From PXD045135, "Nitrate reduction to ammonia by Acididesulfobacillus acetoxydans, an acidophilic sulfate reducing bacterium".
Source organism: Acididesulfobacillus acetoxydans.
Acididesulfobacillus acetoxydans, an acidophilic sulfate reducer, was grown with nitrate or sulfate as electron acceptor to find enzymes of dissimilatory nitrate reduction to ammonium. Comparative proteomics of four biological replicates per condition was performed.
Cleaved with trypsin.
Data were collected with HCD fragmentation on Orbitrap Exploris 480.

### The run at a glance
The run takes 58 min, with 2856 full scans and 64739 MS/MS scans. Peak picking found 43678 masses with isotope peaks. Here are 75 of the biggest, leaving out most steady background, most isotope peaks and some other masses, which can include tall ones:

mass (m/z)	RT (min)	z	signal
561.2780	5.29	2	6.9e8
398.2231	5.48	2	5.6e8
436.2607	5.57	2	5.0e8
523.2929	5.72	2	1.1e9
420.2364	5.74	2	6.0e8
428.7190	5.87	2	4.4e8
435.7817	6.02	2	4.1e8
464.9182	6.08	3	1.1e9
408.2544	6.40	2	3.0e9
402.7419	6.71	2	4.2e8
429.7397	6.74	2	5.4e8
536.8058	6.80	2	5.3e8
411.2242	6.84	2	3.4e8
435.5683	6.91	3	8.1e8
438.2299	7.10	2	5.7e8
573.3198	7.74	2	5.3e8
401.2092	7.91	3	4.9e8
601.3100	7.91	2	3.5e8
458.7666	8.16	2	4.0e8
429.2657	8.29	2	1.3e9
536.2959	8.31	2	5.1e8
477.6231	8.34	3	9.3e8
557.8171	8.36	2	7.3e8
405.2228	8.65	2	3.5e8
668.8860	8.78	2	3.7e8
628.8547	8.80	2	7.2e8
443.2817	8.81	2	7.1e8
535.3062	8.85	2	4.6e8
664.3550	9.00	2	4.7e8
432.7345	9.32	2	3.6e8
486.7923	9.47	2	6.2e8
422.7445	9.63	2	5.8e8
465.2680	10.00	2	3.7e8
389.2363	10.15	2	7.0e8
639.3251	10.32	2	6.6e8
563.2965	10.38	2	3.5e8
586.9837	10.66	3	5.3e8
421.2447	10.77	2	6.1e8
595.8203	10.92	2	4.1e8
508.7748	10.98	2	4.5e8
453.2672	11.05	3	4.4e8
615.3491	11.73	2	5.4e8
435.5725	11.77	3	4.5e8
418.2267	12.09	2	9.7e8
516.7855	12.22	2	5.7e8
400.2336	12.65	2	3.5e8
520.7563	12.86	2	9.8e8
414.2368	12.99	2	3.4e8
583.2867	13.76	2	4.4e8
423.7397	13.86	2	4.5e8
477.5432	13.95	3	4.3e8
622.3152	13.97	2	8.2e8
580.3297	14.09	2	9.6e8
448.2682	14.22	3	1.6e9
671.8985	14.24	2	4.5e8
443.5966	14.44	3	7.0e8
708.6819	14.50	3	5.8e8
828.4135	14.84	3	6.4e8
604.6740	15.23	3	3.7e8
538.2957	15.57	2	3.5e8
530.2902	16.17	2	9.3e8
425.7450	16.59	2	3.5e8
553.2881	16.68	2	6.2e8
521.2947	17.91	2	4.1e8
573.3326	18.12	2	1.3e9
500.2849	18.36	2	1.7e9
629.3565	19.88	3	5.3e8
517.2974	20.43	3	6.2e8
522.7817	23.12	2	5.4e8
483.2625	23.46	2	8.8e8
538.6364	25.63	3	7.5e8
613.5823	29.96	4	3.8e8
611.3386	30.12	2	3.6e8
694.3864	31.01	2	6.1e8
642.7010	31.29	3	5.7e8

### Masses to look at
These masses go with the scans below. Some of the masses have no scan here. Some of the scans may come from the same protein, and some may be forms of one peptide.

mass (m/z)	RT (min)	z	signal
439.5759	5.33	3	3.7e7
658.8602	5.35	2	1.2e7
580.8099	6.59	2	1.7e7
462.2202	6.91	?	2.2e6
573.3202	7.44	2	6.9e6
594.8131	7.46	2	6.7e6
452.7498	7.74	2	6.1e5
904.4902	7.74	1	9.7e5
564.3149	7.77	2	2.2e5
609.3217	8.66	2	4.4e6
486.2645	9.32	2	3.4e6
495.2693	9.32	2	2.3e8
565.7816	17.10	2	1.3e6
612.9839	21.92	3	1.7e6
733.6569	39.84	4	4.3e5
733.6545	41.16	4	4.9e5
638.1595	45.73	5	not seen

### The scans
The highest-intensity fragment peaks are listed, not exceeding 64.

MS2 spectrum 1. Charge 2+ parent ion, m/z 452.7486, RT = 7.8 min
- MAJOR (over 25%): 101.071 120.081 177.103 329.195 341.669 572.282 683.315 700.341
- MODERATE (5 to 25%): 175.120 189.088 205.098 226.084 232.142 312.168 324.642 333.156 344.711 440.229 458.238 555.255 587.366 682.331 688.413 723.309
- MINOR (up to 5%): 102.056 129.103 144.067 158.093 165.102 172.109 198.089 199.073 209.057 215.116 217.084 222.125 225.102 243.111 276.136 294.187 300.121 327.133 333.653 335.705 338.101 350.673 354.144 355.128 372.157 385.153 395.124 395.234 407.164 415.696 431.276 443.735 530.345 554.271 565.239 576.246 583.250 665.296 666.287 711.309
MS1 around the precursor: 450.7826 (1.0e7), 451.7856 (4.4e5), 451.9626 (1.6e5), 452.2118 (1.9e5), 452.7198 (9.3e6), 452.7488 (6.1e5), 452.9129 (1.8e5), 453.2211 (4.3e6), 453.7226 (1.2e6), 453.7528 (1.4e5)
Interpretation: DTTGVQKR (90%)
From: Small ribosomal subunit protein uS12 (rpsL, A0A8S0XAM9)
Annotation:
175.120: y1+
431.276: y3+
530.345: y4+
587.366: y5+
294.187: y5++
688.413: y6+
344.711: y6++
395.234: y7++
217.084: b2+
158.093: y1-NH3+
335.705: y6-H2O++
199.073: b2-H2O+
300.121: b3-H2O+
189.088: a2+
101.071: imm(Q)

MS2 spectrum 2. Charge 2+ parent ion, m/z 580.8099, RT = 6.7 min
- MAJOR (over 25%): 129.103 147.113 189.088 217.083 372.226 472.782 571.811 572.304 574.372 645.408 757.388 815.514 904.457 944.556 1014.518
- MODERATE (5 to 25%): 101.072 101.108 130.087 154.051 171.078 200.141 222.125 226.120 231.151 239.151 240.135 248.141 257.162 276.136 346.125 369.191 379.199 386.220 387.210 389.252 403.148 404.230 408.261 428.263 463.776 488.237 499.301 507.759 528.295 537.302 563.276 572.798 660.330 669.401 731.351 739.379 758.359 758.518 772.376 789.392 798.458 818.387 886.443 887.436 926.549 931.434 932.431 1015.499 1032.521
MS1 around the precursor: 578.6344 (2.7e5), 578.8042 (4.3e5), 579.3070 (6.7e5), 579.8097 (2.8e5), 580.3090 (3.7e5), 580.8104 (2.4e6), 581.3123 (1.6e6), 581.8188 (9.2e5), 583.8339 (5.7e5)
Interpretation: KQFPSGGSPQK (99%)
From: Small ribosomal subunit protein uS12 (rpsL, A0A8S0XAM9)
Annotation:
147.113: y1+
372.226: y3+
660.330: y7+
757.388: y8+
379.199: y8++
904.457: y9+
1032.521: y10+
257.162: b2+
404.230: b3+
789.392: b8+
886.443: b9+
1014.518: b10+
507.759: b10++
129.103: y1-H2O+
130.087: y1-NH3+
739.379: y8-H2O+
887.436: y9-NH3+
1015.499: y10-NH3+
239.151: b2-H2O+
240.135: b2-NH3+
386.220: b3-H2O+
387.210: b3-NH3+
772.376: b8-NH3+
101.108: a1+
571.811: prec-H2O++
572.304: prec-NH3++
226.120: int(PQ)
248.141: int(QF-CO)
276.136: int(QF)
101.072: imm(Q)

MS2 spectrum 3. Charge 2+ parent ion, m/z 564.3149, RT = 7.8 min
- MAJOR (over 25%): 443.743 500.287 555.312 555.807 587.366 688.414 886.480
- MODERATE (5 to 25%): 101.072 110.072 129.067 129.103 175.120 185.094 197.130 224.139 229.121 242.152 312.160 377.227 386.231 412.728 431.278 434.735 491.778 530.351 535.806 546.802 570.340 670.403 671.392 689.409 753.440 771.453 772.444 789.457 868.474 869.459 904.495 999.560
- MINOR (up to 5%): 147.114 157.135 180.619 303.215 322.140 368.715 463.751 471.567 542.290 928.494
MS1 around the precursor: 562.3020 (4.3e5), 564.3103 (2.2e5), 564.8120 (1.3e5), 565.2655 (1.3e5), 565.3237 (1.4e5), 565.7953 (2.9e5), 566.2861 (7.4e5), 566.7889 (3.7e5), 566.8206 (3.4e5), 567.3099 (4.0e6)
Against scan 1, this peptide measures about 223.13 Da heavier. Recurring here: scan 1's y1+, y3+, y4+, y5+ and y6+.
Interpretation: GALDT[Dehydrated]TGVQKR (75%) / GALDTT[Dehydrated]GVQKR (15%)
The peaks do not settle the modification site.
From: Small ribosomal subunit protein uS12 (rpsL, A0A8S0XAM9)
Annotation (top candidate):
175.120: y1+
303.215: y2+
431.278: y3+
530.351: y4+
587.366: y5+
688.414: y6+
771.453: y7+
386.231: y7++
886.480: y8+
443.743: y8++
999.560: y9+
500.287: y9++
535.806: y10++
129.067: b2+
242.152: b3+
570.340: y5-NH3+
670.403: y6-H2O+
671.392: y6-NH3+
753.440: y7-H2O+
377.227: y7-H2O++
868.474: y8-H2O+
869.459: y8-NH3+
434.735: y8-H2O++
491.778: y9-NH3++
224.139: b3-H2O+
101.072: a2+
555.312: prec-H2O++
555.807: prec-NH3++
185.094: int(T[Dehydrated]T)
229.121: int(LD)
312.160: int(LDT[Dehydrated])

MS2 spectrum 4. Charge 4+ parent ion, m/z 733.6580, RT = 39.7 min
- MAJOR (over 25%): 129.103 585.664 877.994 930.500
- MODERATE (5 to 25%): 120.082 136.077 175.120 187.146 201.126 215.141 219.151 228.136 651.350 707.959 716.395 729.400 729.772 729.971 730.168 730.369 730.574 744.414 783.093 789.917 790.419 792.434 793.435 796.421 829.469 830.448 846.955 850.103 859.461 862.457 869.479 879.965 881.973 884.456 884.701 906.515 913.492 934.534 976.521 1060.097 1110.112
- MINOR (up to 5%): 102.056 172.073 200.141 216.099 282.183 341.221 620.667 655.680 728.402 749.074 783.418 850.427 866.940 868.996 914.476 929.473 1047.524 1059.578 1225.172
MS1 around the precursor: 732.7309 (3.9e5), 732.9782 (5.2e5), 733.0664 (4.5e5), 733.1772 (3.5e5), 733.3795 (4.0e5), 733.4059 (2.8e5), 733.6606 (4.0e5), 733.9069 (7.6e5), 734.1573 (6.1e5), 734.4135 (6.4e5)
Interpretation: LTNGVEVTSYIPGIGHNLQEHSVVLVR (90%)
From: Small ribosomal subunit protein uS12 (rpsL, A0A8S0XAM9)
Annotation:
175.120: y1+
744.414: y13++
829.469: y15++
877.994: y16++
585.664: y16+++
934.534: y17++
1059.578: y19++
1110.112: y20++
215.141: b2+
792.434: y14-NH3++
868.996: y16-H2O++
869.479: y16-NH3++
796.421: b8-H2O+
187.146: a2+
729.400: prec-NH3++++
228.136: int(GIG)
102.056: imm(E)
136.077: imm(Y)

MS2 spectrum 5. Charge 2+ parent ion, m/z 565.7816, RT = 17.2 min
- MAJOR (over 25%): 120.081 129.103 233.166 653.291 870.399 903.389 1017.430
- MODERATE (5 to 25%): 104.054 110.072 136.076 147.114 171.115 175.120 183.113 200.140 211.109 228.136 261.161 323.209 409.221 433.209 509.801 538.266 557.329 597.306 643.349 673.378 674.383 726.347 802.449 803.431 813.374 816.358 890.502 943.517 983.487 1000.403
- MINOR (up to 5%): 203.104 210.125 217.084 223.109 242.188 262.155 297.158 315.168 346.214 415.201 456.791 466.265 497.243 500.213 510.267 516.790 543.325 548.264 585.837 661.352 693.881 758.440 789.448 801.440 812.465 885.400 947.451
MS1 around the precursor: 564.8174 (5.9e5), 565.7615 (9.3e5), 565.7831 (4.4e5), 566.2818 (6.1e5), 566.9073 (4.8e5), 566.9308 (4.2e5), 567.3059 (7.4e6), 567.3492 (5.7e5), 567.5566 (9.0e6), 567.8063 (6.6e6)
Interpretation: FLGSESYTAR (99%)
From: Molybdopterin-binding domain of aldehyde dehydrogenase (DEACI_0280, A0A8S0W5A8)
Annotation:
175.120: y1+
510.267: y4+
597.306: y5+
726.347: y6+
813.374: y7+
870.399: y8+
983.487: y9+
261.161: b2+
885.400: b8+
233.166: a2+
120.081: imm(F)
136.076: imm(Y)
Apparently also in the isolation window: LNSYDEFSR, charge 2, m/z 565.76; its peaks: b2+ 228.136, b3+ 315.168, y3+ 409.221, y4+ 538.266, y5+ 653.291, y6+ 816.358, y7+ 903.389, y8+ 1017.430

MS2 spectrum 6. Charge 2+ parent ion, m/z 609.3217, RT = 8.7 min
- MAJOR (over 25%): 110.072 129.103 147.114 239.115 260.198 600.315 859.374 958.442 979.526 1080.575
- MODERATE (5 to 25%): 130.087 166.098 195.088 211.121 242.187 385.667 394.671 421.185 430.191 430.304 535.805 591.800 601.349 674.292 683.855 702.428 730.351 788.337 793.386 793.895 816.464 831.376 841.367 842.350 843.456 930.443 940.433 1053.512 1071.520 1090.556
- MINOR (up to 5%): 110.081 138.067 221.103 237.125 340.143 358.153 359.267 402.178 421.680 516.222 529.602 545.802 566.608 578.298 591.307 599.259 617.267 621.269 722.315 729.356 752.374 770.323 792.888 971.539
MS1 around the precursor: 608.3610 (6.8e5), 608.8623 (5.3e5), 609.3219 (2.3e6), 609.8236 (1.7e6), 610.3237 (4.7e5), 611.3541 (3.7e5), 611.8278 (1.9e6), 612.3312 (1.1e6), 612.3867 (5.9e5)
Interpretation: HTYNTGNAVIK (99%)
From: Molybdopterin-binding domain of aldehyde dehydrogenase (DEACI_0280, A0A8S0W5A8)
Annotation:
147.114: y1+
260.198: y2+
359.267: y3+
430.304: y4+
816.464: y8+
979.526: y9+
1080.575: y10+
239.115: b2+
402.178: b3+
516.222: b4+
617.267: b5+
674.292: b6+
788.337: b7+
394.671: b7++
859.374: b8+
430.191: b8++
958.442: b9+
1071.520: b10+
129.103: y1-H2O+
130.087: y1-NH3+
242.187: y2-H2O+
221.103: b2-H2O+
599.259: b5-H2O+
770.323: b7-H2O+
385.667: b7-H2O++
841.367: b8-H2O+
842.350: b8-NH3+
421.185: b8-H2O++
421.680: b8-NH3++
940.433: b9-H2O+
1053.512: b10-H2O+
211.121: a2+
831.376: a8+
930.443: a9+
600.315: prec-H2O++
110.072: imm(H)

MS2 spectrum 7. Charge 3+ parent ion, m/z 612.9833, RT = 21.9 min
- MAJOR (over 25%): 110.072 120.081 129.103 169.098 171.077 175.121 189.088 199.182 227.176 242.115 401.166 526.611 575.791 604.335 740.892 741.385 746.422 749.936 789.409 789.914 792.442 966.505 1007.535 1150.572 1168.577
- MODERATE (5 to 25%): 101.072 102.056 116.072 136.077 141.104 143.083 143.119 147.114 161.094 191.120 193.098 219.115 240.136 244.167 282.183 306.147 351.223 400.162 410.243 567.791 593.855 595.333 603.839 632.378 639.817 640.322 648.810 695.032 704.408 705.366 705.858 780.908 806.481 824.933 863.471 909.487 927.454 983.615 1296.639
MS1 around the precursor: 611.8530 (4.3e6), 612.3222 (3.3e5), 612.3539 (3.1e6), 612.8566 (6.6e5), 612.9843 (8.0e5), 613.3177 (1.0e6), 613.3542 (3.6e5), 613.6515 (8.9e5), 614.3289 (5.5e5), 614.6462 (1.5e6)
Interpretation: STAPALQW[Oxidation]GYNSLERK (90%)
From: Small ribosomal subunit protein uS12 (rpsL, A0A8S0XAM9)
Annotation:
147.114: y1+
632.378: y5+
746.422: y6+
909.487: y7+
966.505: y8+
1168.577: y9+
1296.639: y10+
705.366: y11++
740.892: y12++
789.409: y13++
526.611: y13+++
824.933: y14++
189.088: b2+
129.103: y1-H2O+
1150.572: y9-H2O+
575.791: y9-H2O++
639.817: y10-H2O++
640.322: y10-NH3++
780.908: y13-NH3++
171.077: b2-H2O+
242.115: b3-H2O+
161.094: a2+
240.136: int(APA)
282.183: int(PAL)
410.243: int(PALQ)
101.072: imm(Q)
102.056: imm(E)
136.077: imm(Y)
789.914: y13++ isotope

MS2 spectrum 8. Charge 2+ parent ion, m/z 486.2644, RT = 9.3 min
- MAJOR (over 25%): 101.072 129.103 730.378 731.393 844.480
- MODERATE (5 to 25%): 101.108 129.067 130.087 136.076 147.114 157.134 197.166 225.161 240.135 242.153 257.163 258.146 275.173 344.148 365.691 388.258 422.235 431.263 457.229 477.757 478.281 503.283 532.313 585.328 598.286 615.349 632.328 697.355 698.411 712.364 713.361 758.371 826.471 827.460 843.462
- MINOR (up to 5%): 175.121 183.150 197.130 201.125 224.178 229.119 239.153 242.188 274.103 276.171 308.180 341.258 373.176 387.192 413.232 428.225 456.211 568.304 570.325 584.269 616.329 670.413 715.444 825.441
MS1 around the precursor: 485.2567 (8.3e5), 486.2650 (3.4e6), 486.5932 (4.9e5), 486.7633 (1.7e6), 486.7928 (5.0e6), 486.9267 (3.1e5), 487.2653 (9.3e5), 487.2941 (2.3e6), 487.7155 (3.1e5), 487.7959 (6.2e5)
Interpretation: GALDT[Dehydrated]TGVQK (75%) / GALD[Dehydrated]TTGVQK (10%) / other (15%)
The peaks do not settle the modification site.
From: Small ribosomal subunit protein uS12 (rpsL, A0A8S0XAM9)
Annotation (top candidate):
147.114: y1+
275.173: y2+
431.263: y4+
532.313: y5+
615.349: y6+
308.180: y6++
730.378: y7+
365.691: y7++
843.462: y8+
422.235: y8++
129.067: b2+
242.153: b3+
598.286: b7+
697.355: b8+
129.103: y1-H2O+
130.087: y1-NH3+
257.163: y2-H2O+
258.146: y2-NH3+
712.364: y7-H2O+
413.232: y8-H2O++
101.072: a2+
101.108: imm(K)

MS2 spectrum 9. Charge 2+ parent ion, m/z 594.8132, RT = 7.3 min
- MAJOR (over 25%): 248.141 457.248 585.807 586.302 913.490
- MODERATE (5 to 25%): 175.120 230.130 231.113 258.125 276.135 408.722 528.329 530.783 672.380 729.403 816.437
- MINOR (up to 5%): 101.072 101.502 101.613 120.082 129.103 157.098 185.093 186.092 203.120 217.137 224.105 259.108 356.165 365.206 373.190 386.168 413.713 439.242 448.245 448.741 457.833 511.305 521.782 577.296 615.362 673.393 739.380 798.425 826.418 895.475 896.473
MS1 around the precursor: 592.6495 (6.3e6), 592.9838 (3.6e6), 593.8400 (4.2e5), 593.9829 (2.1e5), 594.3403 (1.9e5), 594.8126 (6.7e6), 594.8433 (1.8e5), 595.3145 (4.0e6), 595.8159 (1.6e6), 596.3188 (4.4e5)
Interpretation: QFPSGGSPQKR (99%)
From: Small ribosomal subunit protein uS12 (rpsL, A0A8S0XAM9)
Annotation:
175.120: y1+
528.329: y4+
615.362: y5+
672.380: y6+
729.403: y7+
365.206: y7++
816.437: y8+
408.722: y8++
913.490: y9+
457.248: y9++
530.783: y10++
276.135: b2+
373.190: b3+
511.305: y4-NH3+
798.425: y8-H2O+
895.475: y9-H2O+
448.245: y9-H2O++
521.782: y10-H2O++
258.125: b2-H2O+
259.108: b2-NH3+
356.165: b3-NH3+
101.072: a1+
248.141: a2+
585.807: prec-H2O++
586.302: prec-NH3++
157.098: int(PS-CO)
185.093: int(PS)
386.168: int(PSGGS)
120.082: imm(F)

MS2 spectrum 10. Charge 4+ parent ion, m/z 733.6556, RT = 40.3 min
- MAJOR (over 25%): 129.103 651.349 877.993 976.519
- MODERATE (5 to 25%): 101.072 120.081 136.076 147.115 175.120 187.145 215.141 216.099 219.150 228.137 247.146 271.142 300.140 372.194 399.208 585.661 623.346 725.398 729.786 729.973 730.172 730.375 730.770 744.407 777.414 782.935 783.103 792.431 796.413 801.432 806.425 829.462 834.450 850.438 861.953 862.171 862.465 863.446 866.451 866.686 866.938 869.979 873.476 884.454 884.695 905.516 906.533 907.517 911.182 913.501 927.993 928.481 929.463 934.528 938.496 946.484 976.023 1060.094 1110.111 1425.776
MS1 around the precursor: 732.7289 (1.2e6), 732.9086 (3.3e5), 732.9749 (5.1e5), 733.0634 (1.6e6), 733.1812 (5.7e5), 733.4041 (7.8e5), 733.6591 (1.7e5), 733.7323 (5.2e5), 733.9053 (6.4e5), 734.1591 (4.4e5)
Same precursor as scan 4. Recurring here: that scan's b2+, y1+, y13++, y15++, y16++, y16+++, y17++ and y20++.
Interpretation: LTNGVEVTSYIPGIGHNLQEHSVVLVR (90%)
From: Small ribosomal subunit protein uS12 (rpsL, A0A8S0XAM9)
Annotation:
175.120: y1+
744.407: y13++
829.462: y15++
877.993: y16++
585.661: y16+++
934.528: y17++
623.346: y17+++
1110.111: y20++
215.141: b2+
792.431: y14-NH3++
796.413: b8-H2O+
884.454: b9-NH3+
187.145: a2+
228.137: int(GIG)
271.142: int(NGV)
101.072: imm(Q)
136.076: imm(Y)

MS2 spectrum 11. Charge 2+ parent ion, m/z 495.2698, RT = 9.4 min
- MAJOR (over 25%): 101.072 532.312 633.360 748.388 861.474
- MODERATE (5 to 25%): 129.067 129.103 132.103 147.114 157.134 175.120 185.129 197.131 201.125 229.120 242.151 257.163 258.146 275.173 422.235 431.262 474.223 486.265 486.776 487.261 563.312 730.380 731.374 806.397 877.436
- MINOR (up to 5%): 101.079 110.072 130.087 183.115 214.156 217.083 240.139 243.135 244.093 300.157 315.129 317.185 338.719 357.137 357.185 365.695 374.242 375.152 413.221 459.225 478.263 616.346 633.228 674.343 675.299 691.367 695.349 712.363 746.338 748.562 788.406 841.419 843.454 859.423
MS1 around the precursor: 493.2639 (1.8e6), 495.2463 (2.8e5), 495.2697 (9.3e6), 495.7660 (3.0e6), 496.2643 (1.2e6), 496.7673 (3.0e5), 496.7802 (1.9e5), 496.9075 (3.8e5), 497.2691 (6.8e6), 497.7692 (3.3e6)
Interpretation: GALDTTGVQK (99%)
From: Small ribosomal subunit protein uS12 (rpsL, A0A8S0XAM9)
Annotation:
147.114: y1+
275.173: y2+
374.242: y3+
431.262: y4+
532.312: y5+
633.360: y6+
317.185: y6++
748.388: y7+
861.474: y8+
129.067: b2+
242.151: b3+
129.103: y1-H2O+
130.087: y1-NH3+
257.163: y2-H2O+
258.146: y2-NH3+
730.380: y7-H2O+
365.695: y7-H2O++
843.454: y8-H2O+
422.235: y8-H2O++
101.072: a2+
214.156: a3+
486.265: prec-H2O++
157.134: int(AL-CO)
185.129: int(AL)
201.125: int(LD-CO)
217.083: int(DT)
229.120: int(LD)
300.157: int(ALD)
375.152: int(DTTG)

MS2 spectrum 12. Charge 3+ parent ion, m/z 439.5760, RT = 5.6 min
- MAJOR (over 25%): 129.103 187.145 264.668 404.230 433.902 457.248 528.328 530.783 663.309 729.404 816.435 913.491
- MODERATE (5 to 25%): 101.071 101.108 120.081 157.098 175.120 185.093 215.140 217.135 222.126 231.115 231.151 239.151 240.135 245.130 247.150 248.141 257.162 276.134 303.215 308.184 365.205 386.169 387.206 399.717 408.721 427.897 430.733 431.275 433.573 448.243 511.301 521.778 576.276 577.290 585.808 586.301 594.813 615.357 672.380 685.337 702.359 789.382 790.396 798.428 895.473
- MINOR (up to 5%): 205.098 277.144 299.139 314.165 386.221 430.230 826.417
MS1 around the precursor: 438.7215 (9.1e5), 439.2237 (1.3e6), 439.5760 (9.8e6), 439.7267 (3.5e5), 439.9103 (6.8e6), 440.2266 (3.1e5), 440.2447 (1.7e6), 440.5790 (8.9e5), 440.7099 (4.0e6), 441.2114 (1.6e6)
Against scan 9, this peptide measures about 128.09 Da heavier. Shared peaks include scan 9's y6+, y7+, y7++, y8+, y8++, y9+, y9++ and y10++. Shifted by that mass: scan 9's b2+ to 404.230 (b3+ here).
Interpretation: KQFPSGGSPQKR (99%)
From: Small ribosomal subunit protein uS12 (rpsL, A0A8S0XAM9)
Annotation:
175.120: y1+
303.215: y2+
431.275: y3+
528.328: y4+
264.668: y4++
615.357: y5+
308.184: y5++
672.380: y6+
729.404: y7+
365.205: y7++
816.435: y8+
408.721: y8++
913.491: y9+
457.248: y9++
530.783: y10++
594.813: y11++
257.162: b2+
404.230: b3+
702.359: b7+
511.301: y4-NH3+
798.428: y8-H2O+
399.717: y8-H2O++
895.473: y9-H2O+
448.243: y9-H2O++
521.778: y10-H2O++
585.808: y11-H2O++
586.301: y11-NH3++
239.151: b2-H2O+
240.135: b2-NH3+
386.221: b3-H2O+
387.206: b3-NH3+
314.165: b6-H2O++
685.337: b7-NH3+
101.108: a1+
433.573: prec-H2O+++
433.902: prec-NH3+++
157.098: int(PS-CO)
185.093: int(PS)
217.135: int(FP-CO)
245.130: int(FP)
248.141: int(QF-CO)
276.134: int(QF)
299.139: int(PSGG)
386.169: int(PSGGS)
101.071: imm(Q)
120.081: imm(F)

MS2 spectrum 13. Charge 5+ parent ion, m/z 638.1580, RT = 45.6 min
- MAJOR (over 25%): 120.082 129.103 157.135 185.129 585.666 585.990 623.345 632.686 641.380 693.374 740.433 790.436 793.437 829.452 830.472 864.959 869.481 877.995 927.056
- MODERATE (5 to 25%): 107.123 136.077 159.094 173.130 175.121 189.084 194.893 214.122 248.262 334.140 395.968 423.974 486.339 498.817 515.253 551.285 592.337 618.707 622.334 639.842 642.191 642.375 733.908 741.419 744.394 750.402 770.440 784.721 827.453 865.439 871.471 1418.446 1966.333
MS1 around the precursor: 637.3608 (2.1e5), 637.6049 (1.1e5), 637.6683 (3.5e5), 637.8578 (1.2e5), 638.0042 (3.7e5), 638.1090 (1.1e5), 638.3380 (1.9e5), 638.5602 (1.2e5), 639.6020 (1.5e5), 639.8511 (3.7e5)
Relative to scan 4, this peptide measures about 255.15 Da heavier. The peaks in common include scan 4's y1+, y15++, y16++ and y16+++.
Interpretation: VRLTNGVEVTSYIPGIGHNLQEHSVVLVR (90%)
From: Small ribosomal subunit protein uS12 (rpsL, A0A8S0XAM9)
Annotation:
175.121: y1+
486.339: y4+
744.394: y13++
829.452: y15++
877.995: y16++
585.666: y16+++
623.345: y17+++
641.380: b6+
740.433: b7+
869.481: b8+
750.402: b21+++
136.077: imm(Y)

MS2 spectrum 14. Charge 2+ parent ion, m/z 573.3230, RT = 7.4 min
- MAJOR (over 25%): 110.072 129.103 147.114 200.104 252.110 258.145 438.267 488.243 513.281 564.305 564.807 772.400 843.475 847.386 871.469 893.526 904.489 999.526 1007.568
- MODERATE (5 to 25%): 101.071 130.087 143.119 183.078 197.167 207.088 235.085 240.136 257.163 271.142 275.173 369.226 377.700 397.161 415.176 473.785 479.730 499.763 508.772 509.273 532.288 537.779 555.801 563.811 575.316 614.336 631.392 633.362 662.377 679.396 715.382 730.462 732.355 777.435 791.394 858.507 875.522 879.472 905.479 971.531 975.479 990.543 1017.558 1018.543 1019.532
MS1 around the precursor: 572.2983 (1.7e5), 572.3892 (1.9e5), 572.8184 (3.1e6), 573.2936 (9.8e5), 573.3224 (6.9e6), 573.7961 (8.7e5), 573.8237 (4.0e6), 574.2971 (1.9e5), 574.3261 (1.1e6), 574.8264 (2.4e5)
Relative to scan 11, this peptide measures about 156.11 Da heavier. Shared peaks include scan 11's y1+, y2+ and y6+.
Interpretation: RGALDTTGVQK (99%)
From: Small ribosomal subunit protein uS12 (rpsL, A0A8S0XAM9)
Annotation:
147.114: y1+
275.173: y2+
633.362: y6+
513.281: b5+
614.336: b6+
715.382: b7+
772.400: b8+
871.469: b9+
999.526: b10+
129.103: y1-H2O+
130.087: y1-NH3+
257.163: y2-H2O+
258.145: y2-NH3+
971.531: y10-H2O+
377.700: b8-H2O++
843.475: a9+
564.807: prec-NH3++
101.071: imm(Q)

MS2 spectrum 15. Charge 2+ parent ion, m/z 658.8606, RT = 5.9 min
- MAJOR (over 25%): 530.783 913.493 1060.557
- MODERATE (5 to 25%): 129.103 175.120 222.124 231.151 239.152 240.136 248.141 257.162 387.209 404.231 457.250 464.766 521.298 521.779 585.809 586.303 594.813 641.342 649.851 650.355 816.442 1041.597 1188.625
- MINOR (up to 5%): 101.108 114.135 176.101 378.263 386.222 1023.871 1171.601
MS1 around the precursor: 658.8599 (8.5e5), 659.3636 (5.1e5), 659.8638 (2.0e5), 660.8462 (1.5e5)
The same neutral mass as scan 12, in a different charge state and at about the same time. Recurring here: that scan's b2+, b3+, y1+, y8+, y9+, y9++, y10++ and y11++.
Interpretation: KQFPSGGSPQKR (90%)
From: Small ribosomal subunit protein uS12 (rpsL, A0A8S0XAM9)
Annotation:
175.120: y1+
816.442: y8+
913.493: y9+
457.250: y9++
1060.557: y10+
530.783: y10++
1188.625: y11+
594.813: y11++
257.162: b2+
404.231: b3+
521.779: y10-H2O++
1171.601: y11-NH3+
585.809: y11-H2O++
586.303: y11-NH3++
239.152: b2-H2O+
240.136: b2-NH3+
386.222: b3-H2O+
387.209: b3-NH3+
101.108: a1+
649.851: prec-H2O++
650.355: prec-NH3++

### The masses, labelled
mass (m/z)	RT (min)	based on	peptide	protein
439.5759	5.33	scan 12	KQFPSGGSPQKR	rpsL
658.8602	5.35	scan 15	KQFPSGGSPQKR	rpsL
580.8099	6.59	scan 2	KQFPSGGSPQK	rpsL
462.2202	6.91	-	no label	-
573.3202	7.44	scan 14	RGALDTTGVQK	rpsL
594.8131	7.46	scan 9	QFPSGGSPQKR	rpsL
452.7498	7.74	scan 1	DTTGVQKR	rpsL
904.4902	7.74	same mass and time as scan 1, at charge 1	DTTGVQKR	rpsL
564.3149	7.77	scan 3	GALDT[Dehydrated]TGVQKR (site uncertain)	rpsL
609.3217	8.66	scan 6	HTYNTGNAVIK	Molybdopterin-binding domain of aldehyde dehydrogenase (A0A8S0W5A8)
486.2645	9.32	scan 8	GALDT[Dehydrated]TGVQK (site uncertain)	rpsL
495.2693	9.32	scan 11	GALDTTGVQK	rpsL
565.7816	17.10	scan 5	FLGSESYTAR	Molybdopterin-binding domain of aldehyde dehydrogenase (A0A8S0W5A8)
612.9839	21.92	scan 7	STAPALQW[Oxidation]GYNSLERK	rpsL
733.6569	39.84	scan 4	LTNGVEVTSYIPGIGHNLQEHSVVLVR	rpsL
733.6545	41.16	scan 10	LTNGVEVTSYIPGIGHNLQEHSVVLVR	rpsL
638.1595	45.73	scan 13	VRLTNGVEVTSYIPGIGHNLQEHSVVLVR	rpsL

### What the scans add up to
- Scans 1, 2, 3, 4, 7, 8, 9, 10, 11, 12, 13, 14 and 15: 10 peptides of Small ribosomal subunit protein uS12 (rpsL, A0A8S0XAM9). These scans cover residues 19-45, 69-97 and 113-124 of its 139 residues.
- Scans 5 and 6: 2 peptides of Molybdopterin-binding domain of aldehyde dehydrogenase (DEACI_0280, A0A8S0W5A8). These scans cover residues 90-100 and 158-167 of its 331 residues.